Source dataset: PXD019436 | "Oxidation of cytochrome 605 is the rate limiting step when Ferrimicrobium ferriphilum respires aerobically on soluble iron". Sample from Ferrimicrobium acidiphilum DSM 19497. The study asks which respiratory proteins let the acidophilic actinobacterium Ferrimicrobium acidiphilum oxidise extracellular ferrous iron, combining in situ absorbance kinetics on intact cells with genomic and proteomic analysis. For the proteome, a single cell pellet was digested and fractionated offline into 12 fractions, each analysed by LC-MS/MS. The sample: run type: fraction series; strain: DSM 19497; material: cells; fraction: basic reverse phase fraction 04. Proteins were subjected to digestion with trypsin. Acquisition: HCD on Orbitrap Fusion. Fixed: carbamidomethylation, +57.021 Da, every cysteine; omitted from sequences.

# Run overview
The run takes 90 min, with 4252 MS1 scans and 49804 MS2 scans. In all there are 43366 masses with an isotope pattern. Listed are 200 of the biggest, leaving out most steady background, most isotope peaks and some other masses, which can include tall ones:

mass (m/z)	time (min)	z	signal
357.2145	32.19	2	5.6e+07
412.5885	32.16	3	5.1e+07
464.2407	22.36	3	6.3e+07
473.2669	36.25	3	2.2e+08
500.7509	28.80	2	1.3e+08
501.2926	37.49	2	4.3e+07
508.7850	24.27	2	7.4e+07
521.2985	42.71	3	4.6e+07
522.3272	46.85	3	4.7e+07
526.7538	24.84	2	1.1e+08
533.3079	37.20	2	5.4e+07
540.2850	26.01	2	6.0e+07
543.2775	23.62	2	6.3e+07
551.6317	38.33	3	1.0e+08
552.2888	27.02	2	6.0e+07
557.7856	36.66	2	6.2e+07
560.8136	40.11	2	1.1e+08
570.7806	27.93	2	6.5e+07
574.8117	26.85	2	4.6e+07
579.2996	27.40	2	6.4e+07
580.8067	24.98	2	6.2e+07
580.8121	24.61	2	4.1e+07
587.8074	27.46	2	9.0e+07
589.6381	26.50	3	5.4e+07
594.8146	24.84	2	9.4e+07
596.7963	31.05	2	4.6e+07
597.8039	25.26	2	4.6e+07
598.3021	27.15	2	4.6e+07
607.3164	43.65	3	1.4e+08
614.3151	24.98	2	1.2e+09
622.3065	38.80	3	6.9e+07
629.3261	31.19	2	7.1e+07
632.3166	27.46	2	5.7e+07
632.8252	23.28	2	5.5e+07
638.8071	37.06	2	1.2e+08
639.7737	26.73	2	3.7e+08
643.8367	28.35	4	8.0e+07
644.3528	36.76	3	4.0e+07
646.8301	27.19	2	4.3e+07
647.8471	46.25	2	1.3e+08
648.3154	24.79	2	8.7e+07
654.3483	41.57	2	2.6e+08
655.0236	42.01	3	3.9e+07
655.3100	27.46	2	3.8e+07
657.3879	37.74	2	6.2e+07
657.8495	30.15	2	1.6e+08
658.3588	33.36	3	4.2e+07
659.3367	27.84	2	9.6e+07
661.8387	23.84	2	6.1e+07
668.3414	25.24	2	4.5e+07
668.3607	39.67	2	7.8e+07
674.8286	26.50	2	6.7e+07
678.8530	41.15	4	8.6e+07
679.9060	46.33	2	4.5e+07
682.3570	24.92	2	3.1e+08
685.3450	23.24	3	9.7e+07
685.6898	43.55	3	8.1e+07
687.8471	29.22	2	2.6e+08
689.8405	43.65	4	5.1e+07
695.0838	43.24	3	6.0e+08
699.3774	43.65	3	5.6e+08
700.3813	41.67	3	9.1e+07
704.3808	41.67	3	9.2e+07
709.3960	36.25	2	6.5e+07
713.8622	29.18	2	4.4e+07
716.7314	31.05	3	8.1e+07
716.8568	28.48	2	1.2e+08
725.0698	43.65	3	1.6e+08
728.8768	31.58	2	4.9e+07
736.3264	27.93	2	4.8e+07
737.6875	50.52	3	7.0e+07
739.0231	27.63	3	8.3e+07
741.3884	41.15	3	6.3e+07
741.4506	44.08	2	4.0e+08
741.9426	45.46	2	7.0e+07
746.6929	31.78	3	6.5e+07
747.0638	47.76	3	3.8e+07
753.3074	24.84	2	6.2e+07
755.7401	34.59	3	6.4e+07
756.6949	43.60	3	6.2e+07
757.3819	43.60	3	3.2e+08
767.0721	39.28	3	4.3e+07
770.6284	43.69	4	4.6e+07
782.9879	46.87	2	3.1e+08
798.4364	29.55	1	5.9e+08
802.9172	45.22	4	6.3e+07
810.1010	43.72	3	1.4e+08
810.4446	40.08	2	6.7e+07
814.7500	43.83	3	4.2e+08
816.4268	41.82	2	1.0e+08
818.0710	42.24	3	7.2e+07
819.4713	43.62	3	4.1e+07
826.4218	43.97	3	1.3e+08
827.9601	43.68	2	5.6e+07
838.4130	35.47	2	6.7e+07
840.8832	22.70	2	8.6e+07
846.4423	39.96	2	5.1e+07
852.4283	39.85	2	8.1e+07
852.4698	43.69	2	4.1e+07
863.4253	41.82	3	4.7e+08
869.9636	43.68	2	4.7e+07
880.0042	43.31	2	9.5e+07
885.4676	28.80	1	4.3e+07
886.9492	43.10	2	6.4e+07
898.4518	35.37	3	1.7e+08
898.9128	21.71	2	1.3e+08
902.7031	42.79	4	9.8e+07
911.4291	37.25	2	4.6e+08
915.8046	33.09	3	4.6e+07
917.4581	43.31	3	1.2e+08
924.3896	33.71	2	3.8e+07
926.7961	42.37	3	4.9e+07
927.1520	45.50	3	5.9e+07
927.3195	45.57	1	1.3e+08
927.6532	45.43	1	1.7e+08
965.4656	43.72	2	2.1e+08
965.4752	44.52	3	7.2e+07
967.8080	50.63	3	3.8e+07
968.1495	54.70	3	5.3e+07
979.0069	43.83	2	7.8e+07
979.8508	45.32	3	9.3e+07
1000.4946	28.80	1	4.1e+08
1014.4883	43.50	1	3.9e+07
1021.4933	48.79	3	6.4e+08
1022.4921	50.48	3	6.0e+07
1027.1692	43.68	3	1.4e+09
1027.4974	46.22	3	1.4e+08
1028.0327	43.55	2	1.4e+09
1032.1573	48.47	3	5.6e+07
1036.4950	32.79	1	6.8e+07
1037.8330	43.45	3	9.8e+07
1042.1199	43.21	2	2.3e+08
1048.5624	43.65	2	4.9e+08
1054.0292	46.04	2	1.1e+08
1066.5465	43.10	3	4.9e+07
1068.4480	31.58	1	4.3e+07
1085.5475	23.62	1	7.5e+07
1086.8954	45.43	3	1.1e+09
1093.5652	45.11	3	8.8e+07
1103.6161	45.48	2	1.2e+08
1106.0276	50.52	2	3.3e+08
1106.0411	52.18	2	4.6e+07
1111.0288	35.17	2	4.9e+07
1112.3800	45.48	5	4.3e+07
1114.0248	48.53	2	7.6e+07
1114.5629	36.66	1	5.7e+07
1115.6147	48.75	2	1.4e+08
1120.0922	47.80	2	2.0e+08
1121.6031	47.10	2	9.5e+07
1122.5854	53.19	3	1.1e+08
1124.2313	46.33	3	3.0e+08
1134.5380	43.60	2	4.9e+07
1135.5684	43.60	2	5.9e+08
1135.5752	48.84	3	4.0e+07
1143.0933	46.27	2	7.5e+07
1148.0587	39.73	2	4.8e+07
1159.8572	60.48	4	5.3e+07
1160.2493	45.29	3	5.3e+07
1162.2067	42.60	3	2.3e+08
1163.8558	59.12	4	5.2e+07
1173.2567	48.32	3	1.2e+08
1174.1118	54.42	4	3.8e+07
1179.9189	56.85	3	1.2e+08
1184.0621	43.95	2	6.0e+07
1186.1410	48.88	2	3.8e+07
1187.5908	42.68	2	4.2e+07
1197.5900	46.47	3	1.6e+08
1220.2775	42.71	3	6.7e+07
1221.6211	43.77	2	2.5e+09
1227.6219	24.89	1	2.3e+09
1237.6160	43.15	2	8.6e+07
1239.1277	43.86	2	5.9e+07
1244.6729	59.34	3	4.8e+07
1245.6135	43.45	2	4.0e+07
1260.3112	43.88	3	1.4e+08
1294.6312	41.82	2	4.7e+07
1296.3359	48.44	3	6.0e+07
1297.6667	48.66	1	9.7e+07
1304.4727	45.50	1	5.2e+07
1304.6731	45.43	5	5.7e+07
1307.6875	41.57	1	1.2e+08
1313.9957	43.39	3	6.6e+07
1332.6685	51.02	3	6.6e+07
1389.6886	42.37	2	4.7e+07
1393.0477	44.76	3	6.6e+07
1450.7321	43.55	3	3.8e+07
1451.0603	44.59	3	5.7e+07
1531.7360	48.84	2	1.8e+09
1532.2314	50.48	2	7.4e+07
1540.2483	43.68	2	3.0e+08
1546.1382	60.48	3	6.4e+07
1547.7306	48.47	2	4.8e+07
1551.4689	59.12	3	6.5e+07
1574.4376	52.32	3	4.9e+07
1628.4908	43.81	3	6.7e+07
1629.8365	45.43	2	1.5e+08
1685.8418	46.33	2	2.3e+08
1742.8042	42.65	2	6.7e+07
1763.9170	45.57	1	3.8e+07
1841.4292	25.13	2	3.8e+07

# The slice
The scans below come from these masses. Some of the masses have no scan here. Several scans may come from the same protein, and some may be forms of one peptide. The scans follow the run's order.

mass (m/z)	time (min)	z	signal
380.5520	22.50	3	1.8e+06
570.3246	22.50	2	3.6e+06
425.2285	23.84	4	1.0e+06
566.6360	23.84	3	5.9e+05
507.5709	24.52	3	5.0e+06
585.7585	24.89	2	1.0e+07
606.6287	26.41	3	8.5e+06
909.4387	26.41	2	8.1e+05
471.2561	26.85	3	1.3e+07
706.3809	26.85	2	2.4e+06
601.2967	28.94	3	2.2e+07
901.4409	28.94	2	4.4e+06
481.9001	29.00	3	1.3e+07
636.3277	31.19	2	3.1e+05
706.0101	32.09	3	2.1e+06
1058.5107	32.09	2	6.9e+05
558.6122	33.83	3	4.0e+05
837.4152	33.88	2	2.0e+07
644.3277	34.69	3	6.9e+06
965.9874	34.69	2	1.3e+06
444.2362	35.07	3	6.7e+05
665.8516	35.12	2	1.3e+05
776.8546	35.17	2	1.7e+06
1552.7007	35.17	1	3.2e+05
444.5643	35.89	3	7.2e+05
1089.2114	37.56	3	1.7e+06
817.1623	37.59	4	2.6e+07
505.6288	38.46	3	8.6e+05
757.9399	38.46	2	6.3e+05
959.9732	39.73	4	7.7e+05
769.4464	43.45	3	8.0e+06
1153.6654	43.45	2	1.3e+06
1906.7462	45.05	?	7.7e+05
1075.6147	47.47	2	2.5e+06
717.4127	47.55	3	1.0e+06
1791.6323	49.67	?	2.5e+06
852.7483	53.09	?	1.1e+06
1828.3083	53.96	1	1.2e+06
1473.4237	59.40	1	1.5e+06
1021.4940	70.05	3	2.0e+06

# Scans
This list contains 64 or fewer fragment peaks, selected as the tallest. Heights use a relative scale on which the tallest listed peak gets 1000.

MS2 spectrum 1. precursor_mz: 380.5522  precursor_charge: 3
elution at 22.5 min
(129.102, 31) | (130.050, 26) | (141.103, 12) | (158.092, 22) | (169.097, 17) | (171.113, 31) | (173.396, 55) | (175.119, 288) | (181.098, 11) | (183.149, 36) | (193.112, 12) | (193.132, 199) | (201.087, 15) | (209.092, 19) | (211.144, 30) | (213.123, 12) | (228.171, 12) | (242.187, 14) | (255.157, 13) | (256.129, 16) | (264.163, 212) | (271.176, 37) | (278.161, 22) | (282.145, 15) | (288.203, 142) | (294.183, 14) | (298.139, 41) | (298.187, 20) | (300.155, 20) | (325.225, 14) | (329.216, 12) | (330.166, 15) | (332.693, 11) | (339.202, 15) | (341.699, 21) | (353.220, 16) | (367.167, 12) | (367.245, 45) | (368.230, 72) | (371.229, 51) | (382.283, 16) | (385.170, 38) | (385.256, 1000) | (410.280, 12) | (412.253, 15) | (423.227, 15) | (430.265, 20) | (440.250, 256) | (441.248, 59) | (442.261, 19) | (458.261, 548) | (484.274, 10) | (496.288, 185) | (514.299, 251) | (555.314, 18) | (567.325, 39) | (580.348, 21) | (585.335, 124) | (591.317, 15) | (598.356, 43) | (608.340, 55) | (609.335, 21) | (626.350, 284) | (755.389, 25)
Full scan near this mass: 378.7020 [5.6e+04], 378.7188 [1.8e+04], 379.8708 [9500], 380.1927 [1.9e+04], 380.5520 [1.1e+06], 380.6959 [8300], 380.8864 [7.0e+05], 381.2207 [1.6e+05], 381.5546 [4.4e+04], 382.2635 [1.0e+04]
ID: KLESPAQ[Deamidated]PLR (confidence 99%)
From: Uncharacterized protein (FEAC_03250, A0A0D8FXF9)
Assignments: 141.103 int. PA-CO, 158.092 y1-NH3+, 169.097 int. PA, 175.119 y1+, 183.149 int. PL-CO, 193.132 y3++, 201.087 int. AQ[Deamidated], 211.144 int. PL, 242.187 b2+, 256.129 int. SPA, 271.176 y2-NH3+, 278.161 b5++, 288.203 y2+, 298.139 int. PAQ[Deamidated], 330.166 int. LES, 341.699 y6++, 353.220 b3-H2O+, 367.245 y3-H2O+, 368.230 y3-NH3+, 371.229 b3+, 385.170 int. ESPA, 385.256 y3+, 430.265 a4+, 440.250 b4-H2O+, 458.261 b4+, 496.288 y4-H2O+, 514.299 y4+, 555.314 b5+, 585.335 y5+, 598.356 a6+, 608.340 b6-H2O+, 626.350 b6+, 755.389 b7+

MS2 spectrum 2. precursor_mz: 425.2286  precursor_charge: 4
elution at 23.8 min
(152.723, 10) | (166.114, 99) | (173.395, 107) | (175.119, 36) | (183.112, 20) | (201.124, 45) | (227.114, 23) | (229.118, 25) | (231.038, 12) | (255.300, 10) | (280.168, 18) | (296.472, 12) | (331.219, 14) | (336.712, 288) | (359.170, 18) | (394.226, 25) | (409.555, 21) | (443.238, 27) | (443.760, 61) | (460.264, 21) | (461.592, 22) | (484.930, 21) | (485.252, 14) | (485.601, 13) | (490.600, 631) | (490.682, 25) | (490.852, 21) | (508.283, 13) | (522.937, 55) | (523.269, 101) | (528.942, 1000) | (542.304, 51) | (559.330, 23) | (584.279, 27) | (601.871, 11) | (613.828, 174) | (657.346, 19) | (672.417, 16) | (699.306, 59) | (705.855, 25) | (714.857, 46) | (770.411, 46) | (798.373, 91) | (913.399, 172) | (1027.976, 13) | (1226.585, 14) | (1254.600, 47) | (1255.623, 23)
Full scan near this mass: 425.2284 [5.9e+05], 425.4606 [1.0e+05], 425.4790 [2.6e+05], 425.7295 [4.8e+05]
ID: IDSRPNEVDIVERR (confidence 99%)
From: Chaperone protein ClpB (clpB, A0A0D8FVV8)
Assignments: 166.114 y2++, 175.119 y1+, 201.124 a2+, 229.118 b2+, 280.168 y4++, 331.219 y2+, 336.712 y5++, 359.170 int. DSR, 394.226 y6++, 409.555 y10+++, 443.238 y3-NH3+, 443.760 y7++, 460.264 y3+, 461.592 y11+++, 490.600 y12+++, 508.283 y8++, 528.942 y13+++, 542.304 y4-NH3+, 559.330 y4+, 613.828 y10++, 672.417 y5+, 770.411 y6-NH3+

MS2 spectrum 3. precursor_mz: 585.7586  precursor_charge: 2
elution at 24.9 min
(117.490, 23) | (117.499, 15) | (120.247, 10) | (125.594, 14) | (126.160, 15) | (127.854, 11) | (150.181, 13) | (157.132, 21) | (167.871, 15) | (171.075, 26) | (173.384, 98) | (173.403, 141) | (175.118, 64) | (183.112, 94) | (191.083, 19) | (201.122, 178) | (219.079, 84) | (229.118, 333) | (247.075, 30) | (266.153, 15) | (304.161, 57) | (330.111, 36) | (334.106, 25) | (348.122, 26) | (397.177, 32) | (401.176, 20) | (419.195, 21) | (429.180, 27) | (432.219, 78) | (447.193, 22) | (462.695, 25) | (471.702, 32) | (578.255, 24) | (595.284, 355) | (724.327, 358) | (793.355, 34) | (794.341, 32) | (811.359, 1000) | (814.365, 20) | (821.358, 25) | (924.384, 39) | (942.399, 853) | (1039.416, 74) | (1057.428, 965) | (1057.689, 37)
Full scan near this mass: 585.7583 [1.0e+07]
ID: IDMSEYQER (confidence 99%)
From: Chaperone protein ClpB (clpB, A0A0D8FVV8)
Assignments: 175.118 y1+, 191.083 int. MS-CO, 201.122 a2+, 219.079 int. MS, 229.118 b2+, 247.075 int. DM, 304.161 y2+, 330.111 int. MSE-H2O, 334.106 int. DMS, 348.122 int. MSE, 397.177 y6-H2O++, 419.195 a4+, 429.180 b4-H2O+, 432.219 y3+, 447.193 b4+, 462.695 y7-H2O++, 471.702 y7++, 578.255 y4-NH3+, 595.284 y4+, 724.327 y5+, 793.355 y6-H2O+, 794.341 y6-NH3+, 811.359 y6+, 924.384 y7-H2O+, 942.399 y7+, 1039.416 y8-H2O+, 1057.428 y8+

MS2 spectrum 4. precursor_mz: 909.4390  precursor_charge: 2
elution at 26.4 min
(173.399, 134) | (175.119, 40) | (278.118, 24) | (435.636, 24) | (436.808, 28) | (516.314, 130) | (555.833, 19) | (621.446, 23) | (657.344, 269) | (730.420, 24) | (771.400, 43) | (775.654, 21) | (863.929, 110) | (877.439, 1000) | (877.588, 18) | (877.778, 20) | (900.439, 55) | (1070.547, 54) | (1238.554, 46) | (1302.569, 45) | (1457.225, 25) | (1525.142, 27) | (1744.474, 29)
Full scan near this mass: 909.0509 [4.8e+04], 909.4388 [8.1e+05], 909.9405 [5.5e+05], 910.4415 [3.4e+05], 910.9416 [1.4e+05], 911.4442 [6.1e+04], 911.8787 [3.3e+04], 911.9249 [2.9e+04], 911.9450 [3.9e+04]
ID: M[Oxidation]EIDSRPNEVDIVER (confidence 90%)
From: Chaperone protein ClpB (clpB, A0A0D8FVV8)
Assignments: 175.119 y1+, 516.314 y4+, 657.344 y11++, 771.400 y13++, 877.439 p-CH4SO++, 900.439 p-H2O++, 1070.547 y9+, 1302.569 b11+

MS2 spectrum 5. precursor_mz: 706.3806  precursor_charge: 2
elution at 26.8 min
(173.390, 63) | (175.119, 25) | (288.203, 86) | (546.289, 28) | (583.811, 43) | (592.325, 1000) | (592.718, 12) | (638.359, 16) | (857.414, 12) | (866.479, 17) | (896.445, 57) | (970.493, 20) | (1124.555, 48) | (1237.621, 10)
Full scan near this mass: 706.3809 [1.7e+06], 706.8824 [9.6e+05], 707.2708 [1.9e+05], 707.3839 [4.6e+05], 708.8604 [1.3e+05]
ID: IDPVIGRDEEIR (confidence 90%)
From: Chaperone protein ClpB (clpB, A0A0D8FVV8)
Assignments: 175.119 y1+, 288.203 y2+, 546.289 y4+, 583.811 y10-NH3++, 592.325 y10++, 638.359 int. PVIGRD, 857.414 y7-NH3+, 866.479 b8+, 970.493 y8-NH3+, 1124.555 b10+

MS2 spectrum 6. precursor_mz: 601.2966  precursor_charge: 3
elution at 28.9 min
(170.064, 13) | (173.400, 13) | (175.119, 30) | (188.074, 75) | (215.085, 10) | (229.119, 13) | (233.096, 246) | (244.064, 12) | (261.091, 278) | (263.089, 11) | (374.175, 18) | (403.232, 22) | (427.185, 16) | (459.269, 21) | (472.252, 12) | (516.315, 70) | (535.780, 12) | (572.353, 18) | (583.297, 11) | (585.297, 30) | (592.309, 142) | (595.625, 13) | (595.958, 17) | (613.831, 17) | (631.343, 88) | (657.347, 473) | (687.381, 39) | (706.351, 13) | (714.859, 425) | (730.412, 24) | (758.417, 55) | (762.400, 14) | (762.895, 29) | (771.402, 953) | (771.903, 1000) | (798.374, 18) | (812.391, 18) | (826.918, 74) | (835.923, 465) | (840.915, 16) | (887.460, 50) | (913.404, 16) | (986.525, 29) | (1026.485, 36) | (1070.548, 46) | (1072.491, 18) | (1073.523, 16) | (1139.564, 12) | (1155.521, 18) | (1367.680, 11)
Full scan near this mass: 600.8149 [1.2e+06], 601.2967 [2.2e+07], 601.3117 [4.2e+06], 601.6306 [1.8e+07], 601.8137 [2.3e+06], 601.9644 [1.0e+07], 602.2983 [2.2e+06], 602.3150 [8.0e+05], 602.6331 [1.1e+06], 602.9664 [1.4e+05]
Compared with scan 4, the neutral mass is about 16.00 Da lighter. Recurring here: that scan's y1+, y4+, y9+, y11++ and y13++.
ID: MEIDSRPNEVDIVER (confidence 99%)
From: Chaperone protein ClpB (clpB, A0A0D8FVV8)
Assignments: 175.119 y1+, 229.119 int. ID, 233.096 a2+, 261.091 b2+, 374.175 b3+, 403.232 y3+, 472.252 int. IDSR, 516.315 y4+, 535.780 y9++, 595.625 p-NH3+++, 595.958 p-NH3+++ iso1, 613.831 y10++, 631.343 y5+, 657.347 y11++, 706.351 y12-NH3++, 714.859 y12++, 730.412 y6+, 762.400 y13-H2O++, 762.895 y13-NH3++, 771.402 y13++, 771.903 y13++ iso1, 826.918 y14-H2O++, 835.923 y14++, 1070.548 y9+

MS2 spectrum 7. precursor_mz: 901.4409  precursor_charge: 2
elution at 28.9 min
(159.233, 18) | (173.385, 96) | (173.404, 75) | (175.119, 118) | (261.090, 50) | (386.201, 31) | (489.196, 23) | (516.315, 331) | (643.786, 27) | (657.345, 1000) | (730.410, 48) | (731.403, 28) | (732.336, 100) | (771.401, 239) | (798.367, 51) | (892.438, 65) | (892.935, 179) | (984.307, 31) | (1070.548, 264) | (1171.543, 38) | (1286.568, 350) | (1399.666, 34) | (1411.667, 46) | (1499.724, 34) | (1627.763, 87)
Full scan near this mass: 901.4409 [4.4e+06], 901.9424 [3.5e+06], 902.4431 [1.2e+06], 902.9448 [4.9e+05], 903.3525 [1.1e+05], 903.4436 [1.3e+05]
The same neutral mass as scan 6, at another charge and at about the same time. Shared peaks include that scan's b2+, y1+, y4+, y6+, y9+, y11++ and y13++.
ID: MEIDSRPNEVDIVER (confidence 99%)
From: Chaperone protein ClpB (clpB, A0A0D8FVV8)
Assignments: 175.119 y1+, 261.090 b2+, 386.201 y3-NH3+, 489.196 b4+, 516.315 y4+, 643.786 b11++, 657.345 y11++, 730.410 y6+, 732.336 b6+, 771.401 y13++, 892.438 p-H2O++, 892.935 p-NH3++, 1070.548 y9+, 1171.543 b10+, 1286.568 b11+, 1627.763 b14+

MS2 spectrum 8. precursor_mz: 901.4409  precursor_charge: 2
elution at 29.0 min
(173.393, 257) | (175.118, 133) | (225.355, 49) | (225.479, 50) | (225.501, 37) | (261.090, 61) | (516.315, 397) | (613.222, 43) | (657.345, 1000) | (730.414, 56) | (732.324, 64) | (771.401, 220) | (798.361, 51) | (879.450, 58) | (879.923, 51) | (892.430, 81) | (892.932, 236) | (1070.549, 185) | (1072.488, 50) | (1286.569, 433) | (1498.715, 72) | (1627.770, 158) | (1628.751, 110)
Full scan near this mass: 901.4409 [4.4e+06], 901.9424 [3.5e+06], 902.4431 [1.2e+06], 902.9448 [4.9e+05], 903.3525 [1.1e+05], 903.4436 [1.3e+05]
Same precursor as scan 7 and at about the same time. Shared peaks include scan 7's b11+, b14+, y1+, y4+, y6+, y9+, y11++ and y13++.
ID: MEIDSRPNEVDIVER (confidence 99%)
From: Chaperone protein ClpB (clpB, A0A0D8FVV8)
Assignments: 175.118 y1+, 261.090 b2+, 516.315 y4+, 657.345 y11++, 730.414 y6+, 732.324 b6+, 771.401 y13++, 892.430 p-H2O++, 892.932 p-NH3++, 1070.549 y9+, 1072.488 b9+, 1286.569 b11+, 1498.715 b13+, 1627.770 b14+

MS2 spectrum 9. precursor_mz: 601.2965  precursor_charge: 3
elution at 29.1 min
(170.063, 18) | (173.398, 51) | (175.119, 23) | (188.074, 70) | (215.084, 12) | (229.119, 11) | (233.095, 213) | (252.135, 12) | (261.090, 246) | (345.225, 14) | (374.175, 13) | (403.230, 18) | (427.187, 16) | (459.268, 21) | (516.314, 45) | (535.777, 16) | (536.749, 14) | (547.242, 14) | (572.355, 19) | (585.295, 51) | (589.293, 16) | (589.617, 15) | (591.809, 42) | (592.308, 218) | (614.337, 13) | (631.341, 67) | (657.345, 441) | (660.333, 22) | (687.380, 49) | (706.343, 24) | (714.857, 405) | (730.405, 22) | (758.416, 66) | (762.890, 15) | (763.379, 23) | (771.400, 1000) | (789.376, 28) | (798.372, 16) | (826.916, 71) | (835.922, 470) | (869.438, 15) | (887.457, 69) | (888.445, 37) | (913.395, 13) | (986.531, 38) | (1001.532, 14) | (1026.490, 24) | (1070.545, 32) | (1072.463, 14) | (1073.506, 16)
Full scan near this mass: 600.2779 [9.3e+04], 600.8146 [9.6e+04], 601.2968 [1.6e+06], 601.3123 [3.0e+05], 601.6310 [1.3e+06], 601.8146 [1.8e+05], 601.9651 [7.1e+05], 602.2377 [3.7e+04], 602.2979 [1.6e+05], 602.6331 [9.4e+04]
Same precursor as scan 6 and at about the same time. Shared peaks include scan 6's y5+, y6+, y9+, y9++, y11++, y12++, y13++ and y14++.
ID: MEIDSRPNEVDIVER (confidence 99%)
From: Chaperone protein ClpB (clpB, A0A0D8FVV8)
Assignments: 175.119 y1+, 229.119 int. ID, 233.095 a2+, 261.090 b2+, 374.175 b3+, 403.230 y3+, 516.314 y4+, 535.777 y9++, 631.341 y5+, 657.345 y11++, 706.343 y12-NH3++, 714.857 y12++, 730.405 y6+, 762.890 y13-NH3++, 771.400 y13++, 826.916 y14-H2O++, 835.922 y14++, 1070.545 y9+

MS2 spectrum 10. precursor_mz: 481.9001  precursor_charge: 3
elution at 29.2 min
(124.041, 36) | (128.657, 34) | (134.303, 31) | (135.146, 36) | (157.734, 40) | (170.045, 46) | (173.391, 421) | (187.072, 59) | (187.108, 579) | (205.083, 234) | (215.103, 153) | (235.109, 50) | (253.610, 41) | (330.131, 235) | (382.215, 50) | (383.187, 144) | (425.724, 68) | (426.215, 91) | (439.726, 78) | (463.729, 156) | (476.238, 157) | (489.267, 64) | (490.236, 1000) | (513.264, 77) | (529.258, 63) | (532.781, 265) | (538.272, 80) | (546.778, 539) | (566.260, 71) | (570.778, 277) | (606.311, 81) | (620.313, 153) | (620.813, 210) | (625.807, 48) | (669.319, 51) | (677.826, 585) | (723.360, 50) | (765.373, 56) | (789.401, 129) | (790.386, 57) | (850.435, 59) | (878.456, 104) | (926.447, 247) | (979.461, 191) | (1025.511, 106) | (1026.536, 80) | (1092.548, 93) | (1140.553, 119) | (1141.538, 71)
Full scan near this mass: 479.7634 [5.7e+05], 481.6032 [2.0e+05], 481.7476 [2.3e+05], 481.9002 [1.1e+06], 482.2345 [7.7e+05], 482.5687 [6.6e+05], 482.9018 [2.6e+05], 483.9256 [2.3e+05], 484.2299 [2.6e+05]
ID: no peptide assigned

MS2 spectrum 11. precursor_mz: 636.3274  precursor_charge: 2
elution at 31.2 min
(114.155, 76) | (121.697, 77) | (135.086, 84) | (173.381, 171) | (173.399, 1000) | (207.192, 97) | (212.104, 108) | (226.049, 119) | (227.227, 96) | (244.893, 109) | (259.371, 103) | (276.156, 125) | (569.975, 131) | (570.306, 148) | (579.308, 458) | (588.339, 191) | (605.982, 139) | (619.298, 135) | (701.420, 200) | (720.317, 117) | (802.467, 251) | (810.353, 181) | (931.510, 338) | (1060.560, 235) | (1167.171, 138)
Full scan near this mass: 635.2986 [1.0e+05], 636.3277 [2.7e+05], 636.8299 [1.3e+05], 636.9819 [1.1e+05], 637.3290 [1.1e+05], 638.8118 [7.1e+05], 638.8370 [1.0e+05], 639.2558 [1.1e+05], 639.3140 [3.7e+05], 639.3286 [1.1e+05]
ID: NPEETLQALEK (confidence 99%)
From: Chaperone protein ClpB (clpB, A0A0D8FVV8)
Assignments: 212.104 b2+, 276.156 y2+, 570.306 y10-H2O++, 579.308 y10++, 588.339 y5+, 701.420 y6+, 802.467 y7+, 931.510 y8+, 1060.560 y9+

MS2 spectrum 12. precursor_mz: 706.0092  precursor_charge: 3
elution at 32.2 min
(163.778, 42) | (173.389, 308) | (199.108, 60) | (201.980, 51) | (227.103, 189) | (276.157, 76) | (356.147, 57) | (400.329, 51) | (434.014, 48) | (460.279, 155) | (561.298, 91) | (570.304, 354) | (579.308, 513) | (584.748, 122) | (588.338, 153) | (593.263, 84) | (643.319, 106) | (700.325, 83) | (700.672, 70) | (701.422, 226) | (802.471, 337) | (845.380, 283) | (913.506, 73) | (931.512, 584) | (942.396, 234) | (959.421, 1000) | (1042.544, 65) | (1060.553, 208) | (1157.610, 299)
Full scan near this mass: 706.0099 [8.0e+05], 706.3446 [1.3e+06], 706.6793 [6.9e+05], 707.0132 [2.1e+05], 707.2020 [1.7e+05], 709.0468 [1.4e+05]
Relative to scan 11, the neutral mass is about 844.37 Da heavier. Shared peaks include scan 11's y2+, y5+, y6+, y7+, y8+, y9+ and y10++.
ID: GDNRVTSDNPEETLQALEK (confidence 99%)
From: Chaperone protein ClpB (clpB, A0A0D8FVV8)
Assignments: 199.108 int. PE-CO, 227.103 int. PE, 276.157 y2+, 356.147 int. PEE, 460.279 y4+, 570.304 y10-H2O++, 579.308 y10++, 584.748 b11-NH3++, 588.338 y5+, 593.263 b11++, 643.319 b6+, 701.422 y6+, 802.471 y7+, 845.380 b8+, 913.506 y8-H2O+, 931.512 y8+, 942.396 b9-NH3+, 959.421 b9+, 1042.544 y9-H2O+, 1060.553 y9+, 1157.610 y10+

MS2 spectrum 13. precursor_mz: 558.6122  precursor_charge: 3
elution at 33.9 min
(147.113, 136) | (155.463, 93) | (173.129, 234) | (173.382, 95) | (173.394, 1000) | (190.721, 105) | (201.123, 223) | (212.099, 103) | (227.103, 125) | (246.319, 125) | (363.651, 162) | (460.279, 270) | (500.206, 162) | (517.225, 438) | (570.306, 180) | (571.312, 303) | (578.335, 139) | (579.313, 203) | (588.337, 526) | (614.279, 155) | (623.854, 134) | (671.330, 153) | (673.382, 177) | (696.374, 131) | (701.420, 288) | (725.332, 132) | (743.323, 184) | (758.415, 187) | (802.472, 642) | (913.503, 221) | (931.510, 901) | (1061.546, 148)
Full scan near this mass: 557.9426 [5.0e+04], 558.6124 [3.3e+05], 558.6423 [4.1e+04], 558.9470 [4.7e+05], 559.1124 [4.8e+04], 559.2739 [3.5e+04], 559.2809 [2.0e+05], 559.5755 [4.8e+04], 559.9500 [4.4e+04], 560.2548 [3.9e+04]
Relative to scan 11, this peptide measures about 402.17 Da heavier. The peaks in common include scan 11's y5+, y6+, y7+, y8+ and y10++. Shifted by that mass: scan 11's b2+ to 614.279 (b6+ here).
ID: VTSDNPEETLQALEK (confidence 99%)
From: Chaperone protein ClpB (clpB, A0A0D8FVV8)
Assignments: 147.113 y1+, 173.129 a2+, 201.123 b2+, 227.103 int. PE, 460.279 y4+, 500.206 b5-NH3+, 517.225 b5+, 570.306 y10-H2O++, 571.312 y5-NH3+, 579.313 y10++, 588.337 y5+, 614.279 b6+, 701.420 y6+, 743.323 b7+, 802.472 y7+, 913.503 y8-H2O+, 931.510 y8+

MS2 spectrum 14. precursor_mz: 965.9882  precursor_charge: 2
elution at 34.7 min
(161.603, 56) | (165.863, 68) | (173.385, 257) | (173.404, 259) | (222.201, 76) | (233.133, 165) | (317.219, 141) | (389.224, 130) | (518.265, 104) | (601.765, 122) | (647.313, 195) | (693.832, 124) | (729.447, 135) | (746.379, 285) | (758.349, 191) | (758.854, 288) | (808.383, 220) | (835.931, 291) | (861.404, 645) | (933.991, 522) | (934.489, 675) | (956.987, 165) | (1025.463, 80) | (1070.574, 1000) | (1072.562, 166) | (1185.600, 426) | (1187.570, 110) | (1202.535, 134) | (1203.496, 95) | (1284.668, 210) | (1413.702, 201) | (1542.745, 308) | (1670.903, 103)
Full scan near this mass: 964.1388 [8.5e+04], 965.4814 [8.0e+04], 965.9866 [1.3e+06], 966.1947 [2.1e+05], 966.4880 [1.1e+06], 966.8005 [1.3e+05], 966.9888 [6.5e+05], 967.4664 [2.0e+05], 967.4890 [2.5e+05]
ID: M[Oxidation]LKEEVDPEDIAEVVAK (confidence 99%)
From: Chaperone protein ClpB (clpB, A0A0D8FVV8)
Assignments: 233.133 a2+, 317.219 y3+, 389.224 b3+, 518.265 b4+, 601.765 b10++, 647.313 b5+, 693.832 b12++, 729.447 y7+, 746.379 b6+, 758.349 b13++, 758.854 b13++ iso1, 835.931 y15++, 861.404 b7+, 933.991 p-CH4SO++, 934.489 p-CH4SO++ iso1, 956.987 p-H2O++, 1070.574 y10+, 1185.600 y11+, 1202.535 b10+, 1284.668 y12+, 1413.702 y13+, 1542.745 y14+

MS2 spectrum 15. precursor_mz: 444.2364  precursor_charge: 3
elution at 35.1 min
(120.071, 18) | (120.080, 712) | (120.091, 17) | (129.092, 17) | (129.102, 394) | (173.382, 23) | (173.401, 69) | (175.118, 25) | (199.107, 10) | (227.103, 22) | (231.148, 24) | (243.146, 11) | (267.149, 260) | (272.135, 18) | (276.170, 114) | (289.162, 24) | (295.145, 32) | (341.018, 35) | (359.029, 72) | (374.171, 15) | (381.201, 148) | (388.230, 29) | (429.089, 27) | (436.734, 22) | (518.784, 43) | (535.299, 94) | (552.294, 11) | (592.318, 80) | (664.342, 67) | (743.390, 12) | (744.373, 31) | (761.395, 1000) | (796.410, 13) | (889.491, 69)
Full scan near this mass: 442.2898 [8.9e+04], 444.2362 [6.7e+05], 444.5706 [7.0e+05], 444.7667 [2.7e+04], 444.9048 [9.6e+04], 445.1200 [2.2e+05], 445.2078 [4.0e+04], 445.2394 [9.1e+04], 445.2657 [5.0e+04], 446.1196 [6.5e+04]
ID: FFFKPEFVNR (confidence 99%)
From: Chaperone protein ClpB (clpB, A0A0D8FVV8)
Assignments: 120.080 Imm-F, 175.118 y1+, 199.107 int. PE-CO, 227.103 int. PE, 267.149 a2+, 272.135 y2-NH3+, 276.170 int. FK, 289.162 y2+, 295.145 b2+, 374.171 int. PEF, 381.201 y6++, 388.230 y3+, 436.734 y7-NH3++, 518.784 y8++, 535.299 y4+, 552.294 b4-H2O+, 592.318 y9++, 664.342 y5+, 743.390 y6-H2O+, 744.373 y6-NH3+, 761.395 y6+, 796.410 b6+, 889.491 y7+

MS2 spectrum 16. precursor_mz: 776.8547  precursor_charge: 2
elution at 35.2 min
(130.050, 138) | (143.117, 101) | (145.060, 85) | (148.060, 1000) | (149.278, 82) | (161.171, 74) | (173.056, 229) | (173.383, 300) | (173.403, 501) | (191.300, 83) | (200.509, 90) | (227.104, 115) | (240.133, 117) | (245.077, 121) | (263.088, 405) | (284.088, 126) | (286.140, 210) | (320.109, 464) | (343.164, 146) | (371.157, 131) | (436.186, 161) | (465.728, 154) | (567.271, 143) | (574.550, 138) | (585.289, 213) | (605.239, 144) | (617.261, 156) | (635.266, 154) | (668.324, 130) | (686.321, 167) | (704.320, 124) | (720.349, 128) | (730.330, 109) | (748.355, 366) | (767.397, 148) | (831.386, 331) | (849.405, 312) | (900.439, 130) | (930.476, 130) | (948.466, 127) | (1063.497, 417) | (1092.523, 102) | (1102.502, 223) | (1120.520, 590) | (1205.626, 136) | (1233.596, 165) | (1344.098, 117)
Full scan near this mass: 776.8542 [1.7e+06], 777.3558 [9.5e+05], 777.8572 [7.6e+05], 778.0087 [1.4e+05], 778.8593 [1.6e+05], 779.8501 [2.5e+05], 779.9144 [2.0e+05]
ID: YPEGSTITVDGIGDE (confidence 95%)
From: Chaperone protein ClpB (clpB, A0A0D8FVV8)
Assignments: 130.050 y1-H2O+, 145.060 int. GS, 148.060 y1+, 173.056 int. DG, 227.104 int. PE, 245.077 y2-H2O+, 263.088 y2+, 286.140 int. DGI, 320.109 y3+, 343.164 int. DGIG, 371.157 int. PEGS, 585.289 int. PEGSTI, 605.239 y6+, 617.261 b6-H2O+, 635.266 b6+, 704.320 y7+, 730.330 b7-H2O+, 748.355 b7+, 831.386 b8-H2O+, 849.405 b8+, 900.439 y9-H2O+, 948.466 b9+, 1063.497 b10+, 1092.523 a11+, 1102.502 b11-H2O+, 1120.520 b11+, 1233.596 b12+

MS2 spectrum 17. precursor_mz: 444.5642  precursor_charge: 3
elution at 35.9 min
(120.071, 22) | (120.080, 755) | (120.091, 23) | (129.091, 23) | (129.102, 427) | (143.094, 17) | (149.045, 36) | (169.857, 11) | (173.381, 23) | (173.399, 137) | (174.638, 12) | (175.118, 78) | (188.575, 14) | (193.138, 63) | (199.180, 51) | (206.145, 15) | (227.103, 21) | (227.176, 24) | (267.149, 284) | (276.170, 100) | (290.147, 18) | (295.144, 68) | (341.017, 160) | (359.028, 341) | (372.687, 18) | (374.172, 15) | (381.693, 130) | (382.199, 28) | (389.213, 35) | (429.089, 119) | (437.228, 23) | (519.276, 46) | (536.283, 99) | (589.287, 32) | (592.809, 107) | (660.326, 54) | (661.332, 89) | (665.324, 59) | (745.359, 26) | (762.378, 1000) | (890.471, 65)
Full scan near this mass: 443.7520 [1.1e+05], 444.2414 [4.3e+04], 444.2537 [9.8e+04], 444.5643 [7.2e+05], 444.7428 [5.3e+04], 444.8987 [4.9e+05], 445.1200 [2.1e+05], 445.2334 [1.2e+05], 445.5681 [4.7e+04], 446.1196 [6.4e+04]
Against scan 15, the neutral mass is about 0.98 Da heavier. Shared peaks include scan 15's b2+ and y1+. Moved by the same mass: that scan's y2+ to 290.147, y3+ to 389.213, y4+ to 536.283, y5+ to 665.324, y6+ to 762.378.
ID: FFFKPEFVN[Deamidated]R (confidence 99%)
From: Chaperone protein ClpB (clpB, A0A0D8FVV8)
Assignments: 120.080 Imm-F, 175.118 y1+, 227.103 int. PE, 267.149 a2+, 276.170 int. FK, 290.147 y2+, 295.144 b2+, 372.687 y6-H2O++, 374.172 int. PEF, 381.693 y6++, 389.213 y3+, 437.228 y7-NH3++, 519.276 y8++, 536.283 y4+, 592.809 y9++, 665.324 y5+, 745.359 y6-NH3+, 762.378 y6+, 890.471 y7+

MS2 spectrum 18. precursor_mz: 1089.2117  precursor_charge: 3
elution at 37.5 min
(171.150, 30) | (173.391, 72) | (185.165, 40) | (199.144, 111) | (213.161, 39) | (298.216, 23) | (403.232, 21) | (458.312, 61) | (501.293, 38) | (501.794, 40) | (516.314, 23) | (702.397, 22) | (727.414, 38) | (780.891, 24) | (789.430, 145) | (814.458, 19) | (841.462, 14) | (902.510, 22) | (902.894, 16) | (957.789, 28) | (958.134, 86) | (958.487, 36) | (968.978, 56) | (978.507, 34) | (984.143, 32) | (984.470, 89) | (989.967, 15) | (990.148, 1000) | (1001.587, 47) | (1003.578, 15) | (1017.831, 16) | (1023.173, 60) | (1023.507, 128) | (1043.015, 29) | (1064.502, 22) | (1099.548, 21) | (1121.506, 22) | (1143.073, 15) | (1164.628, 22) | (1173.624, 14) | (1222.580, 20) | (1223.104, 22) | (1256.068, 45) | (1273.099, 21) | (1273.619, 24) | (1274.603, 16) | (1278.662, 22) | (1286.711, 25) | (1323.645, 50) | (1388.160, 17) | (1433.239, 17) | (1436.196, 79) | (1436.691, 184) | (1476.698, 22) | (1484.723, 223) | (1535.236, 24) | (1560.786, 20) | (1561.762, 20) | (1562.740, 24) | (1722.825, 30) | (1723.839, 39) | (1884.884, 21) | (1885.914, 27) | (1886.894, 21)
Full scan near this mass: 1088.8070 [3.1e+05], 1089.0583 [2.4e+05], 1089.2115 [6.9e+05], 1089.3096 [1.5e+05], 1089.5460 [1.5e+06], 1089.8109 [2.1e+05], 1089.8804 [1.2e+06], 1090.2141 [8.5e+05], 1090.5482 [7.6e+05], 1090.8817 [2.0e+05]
ID: VVVPPQTTCSLFPNYFHNSVHNPGDIGIR (confidence 90%)
From: Uncharacterized protein (FEAC_14830, A0A0D8FU88)
Assignments: 171.150 a2+, 199.144 b2+, 298.216 b3+, 458.312 y4+, 727.414 y7+, 841.462 y8+, 968.978 y17++, 978.507 y9+, 990.148 y26+++, 1023.173 y27+++, 1023.507 y27+++ iso1, 1043.015 b18-NH3++, 1164.628 y11+, 1222.580 y21++, 1273.099 y22++, 1278.662 y12+, 1323.645 y23++, 1436.196 y25++, 1436.691 y25++ iso1, 1484.723 y26++

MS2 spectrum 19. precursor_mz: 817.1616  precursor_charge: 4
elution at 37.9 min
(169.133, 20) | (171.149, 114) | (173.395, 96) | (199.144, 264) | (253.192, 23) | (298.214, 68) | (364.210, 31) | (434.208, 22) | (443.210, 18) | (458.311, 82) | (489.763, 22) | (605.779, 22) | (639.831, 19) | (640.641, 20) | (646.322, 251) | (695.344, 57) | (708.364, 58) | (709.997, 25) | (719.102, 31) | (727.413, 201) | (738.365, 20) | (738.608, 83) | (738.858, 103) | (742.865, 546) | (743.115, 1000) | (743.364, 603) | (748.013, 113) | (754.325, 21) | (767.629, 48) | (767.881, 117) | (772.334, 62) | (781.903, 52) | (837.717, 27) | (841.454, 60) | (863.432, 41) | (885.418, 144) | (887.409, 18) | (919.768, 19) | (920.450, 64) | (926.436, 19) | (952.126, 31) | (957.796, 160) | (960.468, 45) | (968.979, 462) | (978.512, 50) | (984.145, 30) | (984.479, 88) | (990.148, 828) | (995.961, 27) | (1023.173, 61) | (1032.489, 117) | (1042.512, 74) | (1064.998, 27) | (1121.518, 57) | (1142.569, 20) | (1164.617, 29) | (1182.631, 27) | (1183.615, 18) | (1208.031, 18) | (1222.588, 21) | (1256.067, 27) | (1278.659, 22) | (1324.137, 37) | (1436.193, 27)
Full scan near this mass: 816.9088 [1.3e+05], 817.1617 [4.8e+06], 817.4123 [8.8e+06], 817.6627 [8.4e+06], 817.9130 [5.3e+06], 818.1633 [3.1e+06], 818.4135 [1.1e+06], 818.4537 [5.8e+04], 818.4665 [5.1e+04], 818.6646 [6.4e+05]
Same neutral mass as scan 18, at another charge and at about the same time. The peaks in common include that scan's y9+, y11+, y12+, y17++, y21++, y25++, y26+++ and y27+++.
ID: VVVPPQTTCSLFPNYFHNSVHNPGDIGIR (confidence 99%)
From: Uncharacterized protein (FEAC_14830, A0A0D8FU88)
Assignments: 171.149 a2+, 199.144 b2+, 298.214 b3+, 364.210 y7++, 458.311 y4+, 489.763 y9++, 639.831 y12++, 646.322 y17+++, 695.344 y18+++, 708.364 y13++, 727.413 y7+, 742.865 y26++++, 743.115 y26++++ iso1, 743.364 y26++++ iso2, 767.629 y27++++, 767.881 y27++++ iso1, 781.903 y14++, 841.454 y8+, 863.432 y15++, 920.450 y16++, 957.796 y25+++, 960.468 y17-NH3++, 968.979 y17++, 978.512 y9+, 990.148 y26+++, 1023.173 y27+++, 1042.512 y18++, 1142.569 y20++, 1164.617 y11+, 1182.631 b11+, 1222.588 y21++, 1278.659 y12+, 1436.193 y25++

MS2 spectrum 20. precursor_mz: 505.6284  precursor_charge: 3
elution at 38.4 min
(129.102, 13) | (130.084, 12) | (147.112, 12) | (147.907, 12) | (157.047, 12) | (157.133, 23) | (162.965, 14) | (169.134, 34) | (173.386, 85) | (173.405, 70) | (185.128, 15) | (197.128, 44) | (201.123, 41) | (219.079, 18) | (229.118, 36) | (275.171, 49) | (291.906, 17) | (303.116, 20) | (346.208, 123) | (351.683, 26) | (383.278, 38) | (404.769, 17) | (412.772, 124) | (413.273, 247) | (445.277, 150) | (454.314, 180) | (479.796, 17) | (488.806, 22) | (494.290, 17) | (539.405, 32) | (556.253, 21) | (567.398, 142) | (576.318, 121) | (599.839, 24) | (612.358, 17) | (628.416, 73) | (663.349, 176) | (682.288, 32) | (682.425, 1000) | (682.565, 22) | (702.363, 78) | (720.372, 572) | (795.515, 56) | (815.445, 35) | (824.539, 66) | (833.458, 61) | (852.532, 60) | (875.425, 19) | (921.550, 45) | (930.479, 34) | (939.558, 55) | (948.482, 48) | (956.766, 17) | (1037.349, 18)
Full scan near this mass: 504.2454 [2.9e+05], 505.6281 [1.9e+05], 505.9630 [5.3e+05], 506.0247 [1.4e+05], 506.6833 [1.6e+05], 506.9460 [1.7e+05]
ID: RLIALDLGSMVAGAK (confidence 99%)
From: Chaperone protein ClpB (clpB, A0A0D8FVV8)
Assignments: 129.102 y1-H2O+, 130.084 y1-NH3+, 147.112 y1+, 157.133 int. IA-CO, 185.128 int. IA, 201.123 y2-NH3+, 219.079 int. SM, 229.118 int. LD, 275.171 y3+, 346.208 y4+, 351.683 y8-H2O++, 383.278 b3+, 445.277 y5+, 454.314 b4+, 539.405 a5+, 567.398 b5+, 576.318 y6+, 663.349 y7+, 682.425 b6+, 702.363 y8-H2O+, 720.372 y8+, 795.515 b7+, 815.445 y9-H2O+, 824.539 a8+, 833.458 y9+, 852.532 b8+, 921.550 b9-H2O+, 930.479 y10-H2O+, 939.558 b9+, 948.482 y10+

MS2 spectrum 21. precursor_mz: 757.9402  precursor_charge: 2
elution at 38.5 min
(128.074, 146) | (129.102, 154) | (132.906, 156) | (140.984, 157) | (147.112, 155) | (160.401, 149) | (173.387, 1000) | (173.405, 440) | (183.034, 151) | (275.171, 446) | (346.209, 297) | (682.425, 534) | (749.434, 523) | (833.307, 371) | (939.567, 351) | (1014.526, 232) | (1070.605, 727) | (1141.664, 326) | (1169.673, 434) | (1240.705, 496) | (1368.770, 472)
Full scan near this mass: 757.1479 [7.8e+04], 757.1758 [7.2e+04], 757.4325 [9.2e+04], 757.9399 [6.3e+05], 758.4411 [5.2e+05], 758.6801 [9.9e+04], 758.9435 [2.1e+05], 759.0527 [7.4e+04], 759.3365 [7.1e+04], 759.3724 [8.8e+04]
Same neutral mass as scan 20, in a different charge state and at about the same time. Shared peaks include scan 20's b6+, b9+, y1+, y3+ and y4+.
ID: RLIALDLGSMVAGAK (confidence 90%)
From: Chaperone protein ClpB (clpB, A0A0D8FVV8)
Assignments: 129.102 y1-H2O+, 147.112 y1+, 275.171 y3+, 346.209 y4+, 682.425 b6+, 749.434 p-NH3++, 939.567 b9+, 1070.605 b10+, 1169.673 b11+, 1240.705 b12+, 1368.770 b14+

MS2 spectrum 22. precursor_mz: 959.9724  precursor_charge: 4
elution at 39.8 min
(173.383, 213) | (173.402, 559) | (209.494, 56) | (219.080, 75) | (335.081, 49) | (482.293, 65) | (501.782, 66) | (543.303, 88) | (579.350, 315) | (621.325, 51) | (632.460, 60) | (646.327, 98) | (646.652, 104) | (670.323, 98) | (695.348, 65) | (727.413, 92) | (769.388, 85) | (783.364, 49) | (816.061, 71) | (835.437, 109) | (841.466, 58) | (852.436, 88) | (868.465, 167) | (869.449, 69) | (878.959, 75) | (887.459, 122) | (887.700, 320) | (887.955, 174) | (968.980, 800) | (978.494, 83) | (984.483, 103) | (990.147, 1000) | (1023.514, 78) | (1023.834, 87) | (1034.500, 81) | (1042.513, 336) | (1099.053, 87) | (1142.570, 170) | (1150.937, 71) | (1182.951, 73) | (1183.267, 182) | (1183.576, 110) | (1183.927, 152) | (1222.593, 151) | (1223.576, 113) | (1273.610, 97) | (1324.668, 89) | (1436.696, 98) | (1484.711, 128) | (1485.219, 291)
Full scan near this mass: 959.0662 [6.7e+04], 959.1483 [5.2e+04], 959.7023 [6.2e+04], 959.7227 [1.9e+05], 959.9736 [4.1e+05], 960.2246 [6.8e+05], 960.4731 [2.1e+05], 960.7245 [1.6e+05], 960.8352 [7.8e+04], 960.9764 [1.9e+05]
ID: SMAPPSVVVPPQTTCSLFPNYFHNSVHNPGDIGIR at M+1 (confidence 90%)
From: Uncharacterized protein (FEAC_14830, A0A0D8FU88)
Assignments: 219.080 b2+, 579.350 int. PPSVVV, 646.327 y17+++, 670.323 b7+, 695.348 y18+++, 727.413 y7+, 769.388 b8+, 841.466 y8+, 868.465 b9+, 968.980 y17++, 978.494 y9+, 990.147 y26+++, 1042.513 y18++, 1099.053 y19++, 1142.570 y20++, 1183.576 b33+++, 1222.593 y21++, 1484.711 y26++, 1485.219 y26++ iso1

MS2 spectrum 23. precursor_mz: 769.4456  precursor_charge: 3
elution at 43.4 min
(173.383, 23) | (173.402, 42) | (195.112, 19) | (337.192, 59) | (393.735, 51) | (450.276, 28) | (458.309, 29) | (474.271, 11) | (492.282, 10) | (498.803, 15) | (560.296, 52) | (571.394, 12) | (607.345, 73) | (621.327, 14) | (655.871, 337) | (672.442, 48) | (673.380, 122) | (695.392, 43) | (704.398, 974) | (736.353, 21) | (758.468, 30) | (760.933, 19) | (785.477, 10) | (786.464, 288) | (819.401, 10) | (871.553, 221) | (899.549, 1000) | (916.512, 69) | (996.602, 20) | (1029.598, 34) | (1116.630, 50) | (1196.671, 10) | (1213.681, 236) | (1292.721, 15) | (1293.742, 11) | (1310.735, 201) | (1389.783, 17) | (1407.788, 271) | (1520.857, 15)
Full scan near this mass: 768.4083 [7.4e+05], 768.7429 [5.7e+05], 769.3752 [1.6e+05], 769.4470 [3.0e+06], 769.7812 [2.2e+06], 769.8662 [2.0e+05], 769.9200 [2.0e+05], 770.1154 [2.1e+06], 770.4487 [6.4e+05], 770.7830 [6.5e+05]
ID: RFQQLIIPPPSIEDTIGILR (confidence 99%)
From: Chaperone protein ClpB (clpB, A0A0D8FVV8)
Assignments: 195.112 int. PP, 337.192 b5++, 393.735 b6++, 450.276 b7++, 458.309 y4+, 492.282 int. PPPSI, 498.803 b8++, 560.296 b4+, 571.394 y5+, 607.345 y11++, 621.327 int. PPPSIE, 655.871 y12++, 672.442 y6+, 673.380 b5+, 695.392 y13-H2O++, 704.398 y13++, 758.468 a6+, 760.933 y14++, 786.464 b6+, 871.553 a7+, 899.549 b7+, 916.512 y8+, 996.602 b8+, 1029.598 y9+, 1116.630 y10+, 1213.681 y11+, 1292.721 y12-H2O+, 1310.735 y12+, 1389.783 y13-H2O+, 1407.788 y13+

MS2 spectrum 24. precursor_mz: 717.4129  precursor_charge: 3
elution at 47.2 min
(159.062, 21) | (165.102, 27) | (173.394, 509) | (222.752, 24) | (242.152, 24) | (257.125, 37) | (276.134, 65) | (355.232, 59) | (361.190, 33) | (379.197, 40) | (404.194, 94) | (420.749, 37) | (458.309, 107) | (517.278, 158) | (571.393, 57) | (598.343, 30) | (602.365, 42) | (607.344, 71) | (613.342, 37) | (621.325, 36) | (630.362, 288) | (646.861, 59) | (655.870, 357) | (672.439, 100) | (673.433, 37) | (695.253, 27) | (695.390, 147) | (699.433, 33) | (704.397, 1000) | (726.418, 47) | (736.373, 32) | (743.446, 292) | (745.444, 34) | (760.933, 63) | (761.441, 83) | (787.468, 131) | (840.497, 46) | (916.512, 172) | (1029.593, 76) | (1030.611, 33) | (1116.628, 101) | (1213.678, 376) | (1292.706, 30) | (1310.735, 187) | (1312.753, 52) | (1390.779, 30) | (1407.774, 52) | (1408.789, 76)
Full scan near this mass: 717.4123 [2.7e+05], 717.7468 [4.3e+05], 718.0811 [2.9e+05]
Against scan 23, this peptide measures about 156.10 Da lighter. The peaks in common include scan 23's y10+, y11+, y11++, y12+, y12++, y13+, y13++ and y14++. Shifted by that mass: scan 23's b4+ to 404.194 (b3+ here), b5+ to 517.278 (b4+ here), b6+ to 630.362 (b5+ here), b7+ to 743.446 (b6+ here), b8+ to 840.497 (b7+ here).
ID: FQQLIIPPPSIEDTIGILR (confidence 99%)
From: Chaperone protein ClpB (clpB, A0A0D8FVV8)
Assignments: 242.152 int. QL, 257.125 int. QQ, 276.134 b2+, 355.232 int. QLI, 379.197 int. PPPS, 404.194 b3+, 458.309 y4+, 517.278 b4+, 571.393 y5+, 598.343 y11-H2O++, 602.365 a5+, 607.344 y11++, 621.325 int. PPPSIE, 630.362 b5+, 646.861 y12-H2O++, 655.870 y12++, 672.439 y6+, 695.390 y13-H2O++, 704.397 y13++, 726.418 b6-NH3+, 743.446 b6+, 760.933 y14++, 761.441 y14++ iso1, 787.468 y7+, 840.497 b7+, 916.512 y8+, 1029.593 y9+, 1116.628 y10+, 1213.678 y11+, 1310.735 y12+, 1407.774 y13+, 1408.789 y13+ iso1

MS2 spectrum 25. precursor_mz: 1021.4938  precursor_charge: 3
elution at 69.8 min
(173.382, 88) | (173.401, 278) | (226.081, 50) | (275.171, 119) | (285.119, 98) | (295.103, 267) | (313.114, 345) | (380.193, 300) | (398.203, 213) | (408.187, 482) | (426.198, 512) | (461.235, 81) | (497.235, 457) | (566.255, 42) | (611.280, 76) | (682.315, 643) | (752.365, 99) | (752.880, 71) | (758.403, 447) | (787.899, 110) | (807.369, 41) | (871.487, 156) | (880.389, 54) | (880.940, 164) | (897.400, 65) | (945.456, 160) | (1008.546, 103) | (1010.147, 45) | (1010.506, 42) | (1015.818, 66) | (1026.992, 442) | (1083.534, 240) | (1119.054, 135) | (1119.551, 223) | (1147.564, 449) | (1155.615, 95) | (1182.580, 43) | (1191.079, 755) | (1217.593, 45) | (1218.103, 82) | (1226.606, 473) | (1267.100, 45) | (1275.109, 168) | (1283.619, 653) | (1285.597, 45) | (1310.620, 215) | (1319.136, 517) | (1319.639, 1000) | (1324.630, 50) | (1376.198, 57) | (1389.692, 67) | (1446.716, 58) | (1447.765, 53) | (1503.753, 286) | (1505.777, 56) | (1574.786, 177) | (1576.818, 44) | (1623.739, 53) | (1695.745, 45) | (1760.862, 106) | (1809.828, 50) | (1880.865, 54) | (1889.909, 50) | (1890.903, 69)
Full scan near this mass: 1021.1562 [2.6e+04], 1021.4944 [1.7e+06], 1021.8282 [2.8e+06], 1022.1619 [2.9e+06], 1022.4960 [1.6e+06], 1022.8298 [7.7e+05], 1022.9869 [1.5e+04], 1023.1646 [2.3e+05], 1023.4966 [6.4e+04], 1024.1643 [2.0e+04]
ID: unassigned

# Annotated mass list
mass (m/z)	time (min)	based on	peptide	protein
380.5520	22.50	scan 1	KLESPAQ[Deamidated]PLR	Uncharacterized protein (A0A0D8FXF9)
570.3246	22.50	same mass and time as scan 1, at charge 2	KLESPAQ[Deamidated]PLR	Uncharacterized protein (A0A0D8FXF9)
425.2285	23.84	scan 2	IDSRPNEVDIVERR	clpB
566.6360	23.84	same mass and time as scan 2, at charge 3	IDSRPNEVDIVERR	clpB
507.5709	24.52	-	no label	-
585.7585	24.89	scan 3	IDMSEYQER	clpB
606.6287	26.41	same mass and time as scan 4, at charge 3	M[Oxidation]EIDSRPNEVDIVER	clpB
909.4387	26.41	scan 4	M[Oxidation]EIDSRPNEVDIVER	clpB
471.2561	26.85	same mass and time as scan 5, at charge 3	IDPVIGRDEEIR	clpB
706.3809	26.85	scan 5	IDPVIGRDEEIR	clpB
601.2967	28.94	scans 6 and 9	MEIDSRPNEVDIVER	clpB
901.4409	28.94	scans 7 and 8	MEIDSRPNEVDIVER	clpB
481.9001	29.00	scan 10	no label	-
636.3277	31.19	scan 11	NPEETLQALEK	clpB
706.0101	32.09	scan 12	GDNRVTSDNPEETLQALEK	clpB
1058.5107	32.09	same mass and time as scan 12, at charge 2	GDNRVTSDNPEETLQALEK	clpB
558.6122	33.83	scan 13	VTSDNPEETLQALEK	clpB
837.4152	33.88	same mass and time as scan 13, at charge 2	VTSDNPEETLQALEK	clpB
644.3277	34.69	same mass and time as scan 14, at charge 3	M[Oxidation]LKEEVDPEDIAEVVAK	clpB
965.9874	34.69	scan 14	M[Oxidation]LKEEVDPEDIAEVVAK	clpB
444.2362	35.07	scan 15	FFFKPEFVNR	clpB
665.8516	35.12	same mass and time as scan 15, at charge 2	FFFKPEFVNR	clpB
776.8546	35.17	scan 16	YPEGSTITVDGIGDE	clpB
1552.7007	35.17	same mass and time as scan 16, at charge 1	YPEGSTITVDGIGDE	clpB
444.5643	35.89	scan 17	FFFKPEFVN[Deamidated]R	clpB
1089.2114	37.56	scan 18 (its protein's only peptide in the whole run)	VVVPPQTTCSLFPNYFHNSVHNPGDIGIR	Uncharacterized protein (A0A0D8FU88) (rests on one peptide)
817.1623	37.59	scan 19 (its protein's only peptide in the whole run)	VVVPPQTTCSLFPNYFHNSVHNPGDIGIR	Uncharacterized protein (A0A0D8FU88) (rests on one peptide)
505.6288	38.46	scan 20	RLIALDLGSMVAGAK	clpB
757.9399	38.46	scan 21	RLIALDLGSMVAGAK	clpB
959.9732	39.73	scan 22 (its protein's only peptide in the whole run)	SMAPPSVVVPPQTTCSLFPNYFHNSVHNPGDIGIR at M+1	Uncharacterized protein (A0A0D8FU88) (rests on one peptide)
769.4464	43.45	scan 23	RFQQLIIPPPSIEDTIGILR	clpB
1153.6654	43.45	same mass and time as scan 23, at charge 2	RFQQLIIPPPSIEDTIGILR	clpB
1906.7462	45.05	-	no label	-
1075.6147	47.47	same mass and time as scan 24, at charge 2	FQQLIIPPPSIEDTIGILR	clpB
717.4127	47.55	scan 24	FQQLIIPPPSIEDTIGILR	clpB
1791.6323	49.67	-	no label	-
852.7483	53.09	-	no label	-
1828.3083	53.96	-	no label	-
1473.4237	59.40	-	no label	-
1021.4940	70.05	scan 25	no label	-

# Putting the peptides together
- Scans 2, 3, 4, 5, 6, 7, 8, 9, 11, 12, 13, 14, 15, 16, 17, 20, 21, 23 and 24: 13 peptides of Chaperone protein ClpB (clpB, A0A0D8FVV8). These scans cover residues 133-151, 165-176, 224-238, 320-339, 391-406, 517-533, 623-631, 717-726 and 808-822 of its 826 residues.
- Scans 18, 19 and 22: 2 peptides of Uncharacterized protein (FEAC_14830, A0A0D8FU88). These scans cover residues 80-114 of its 208 residues.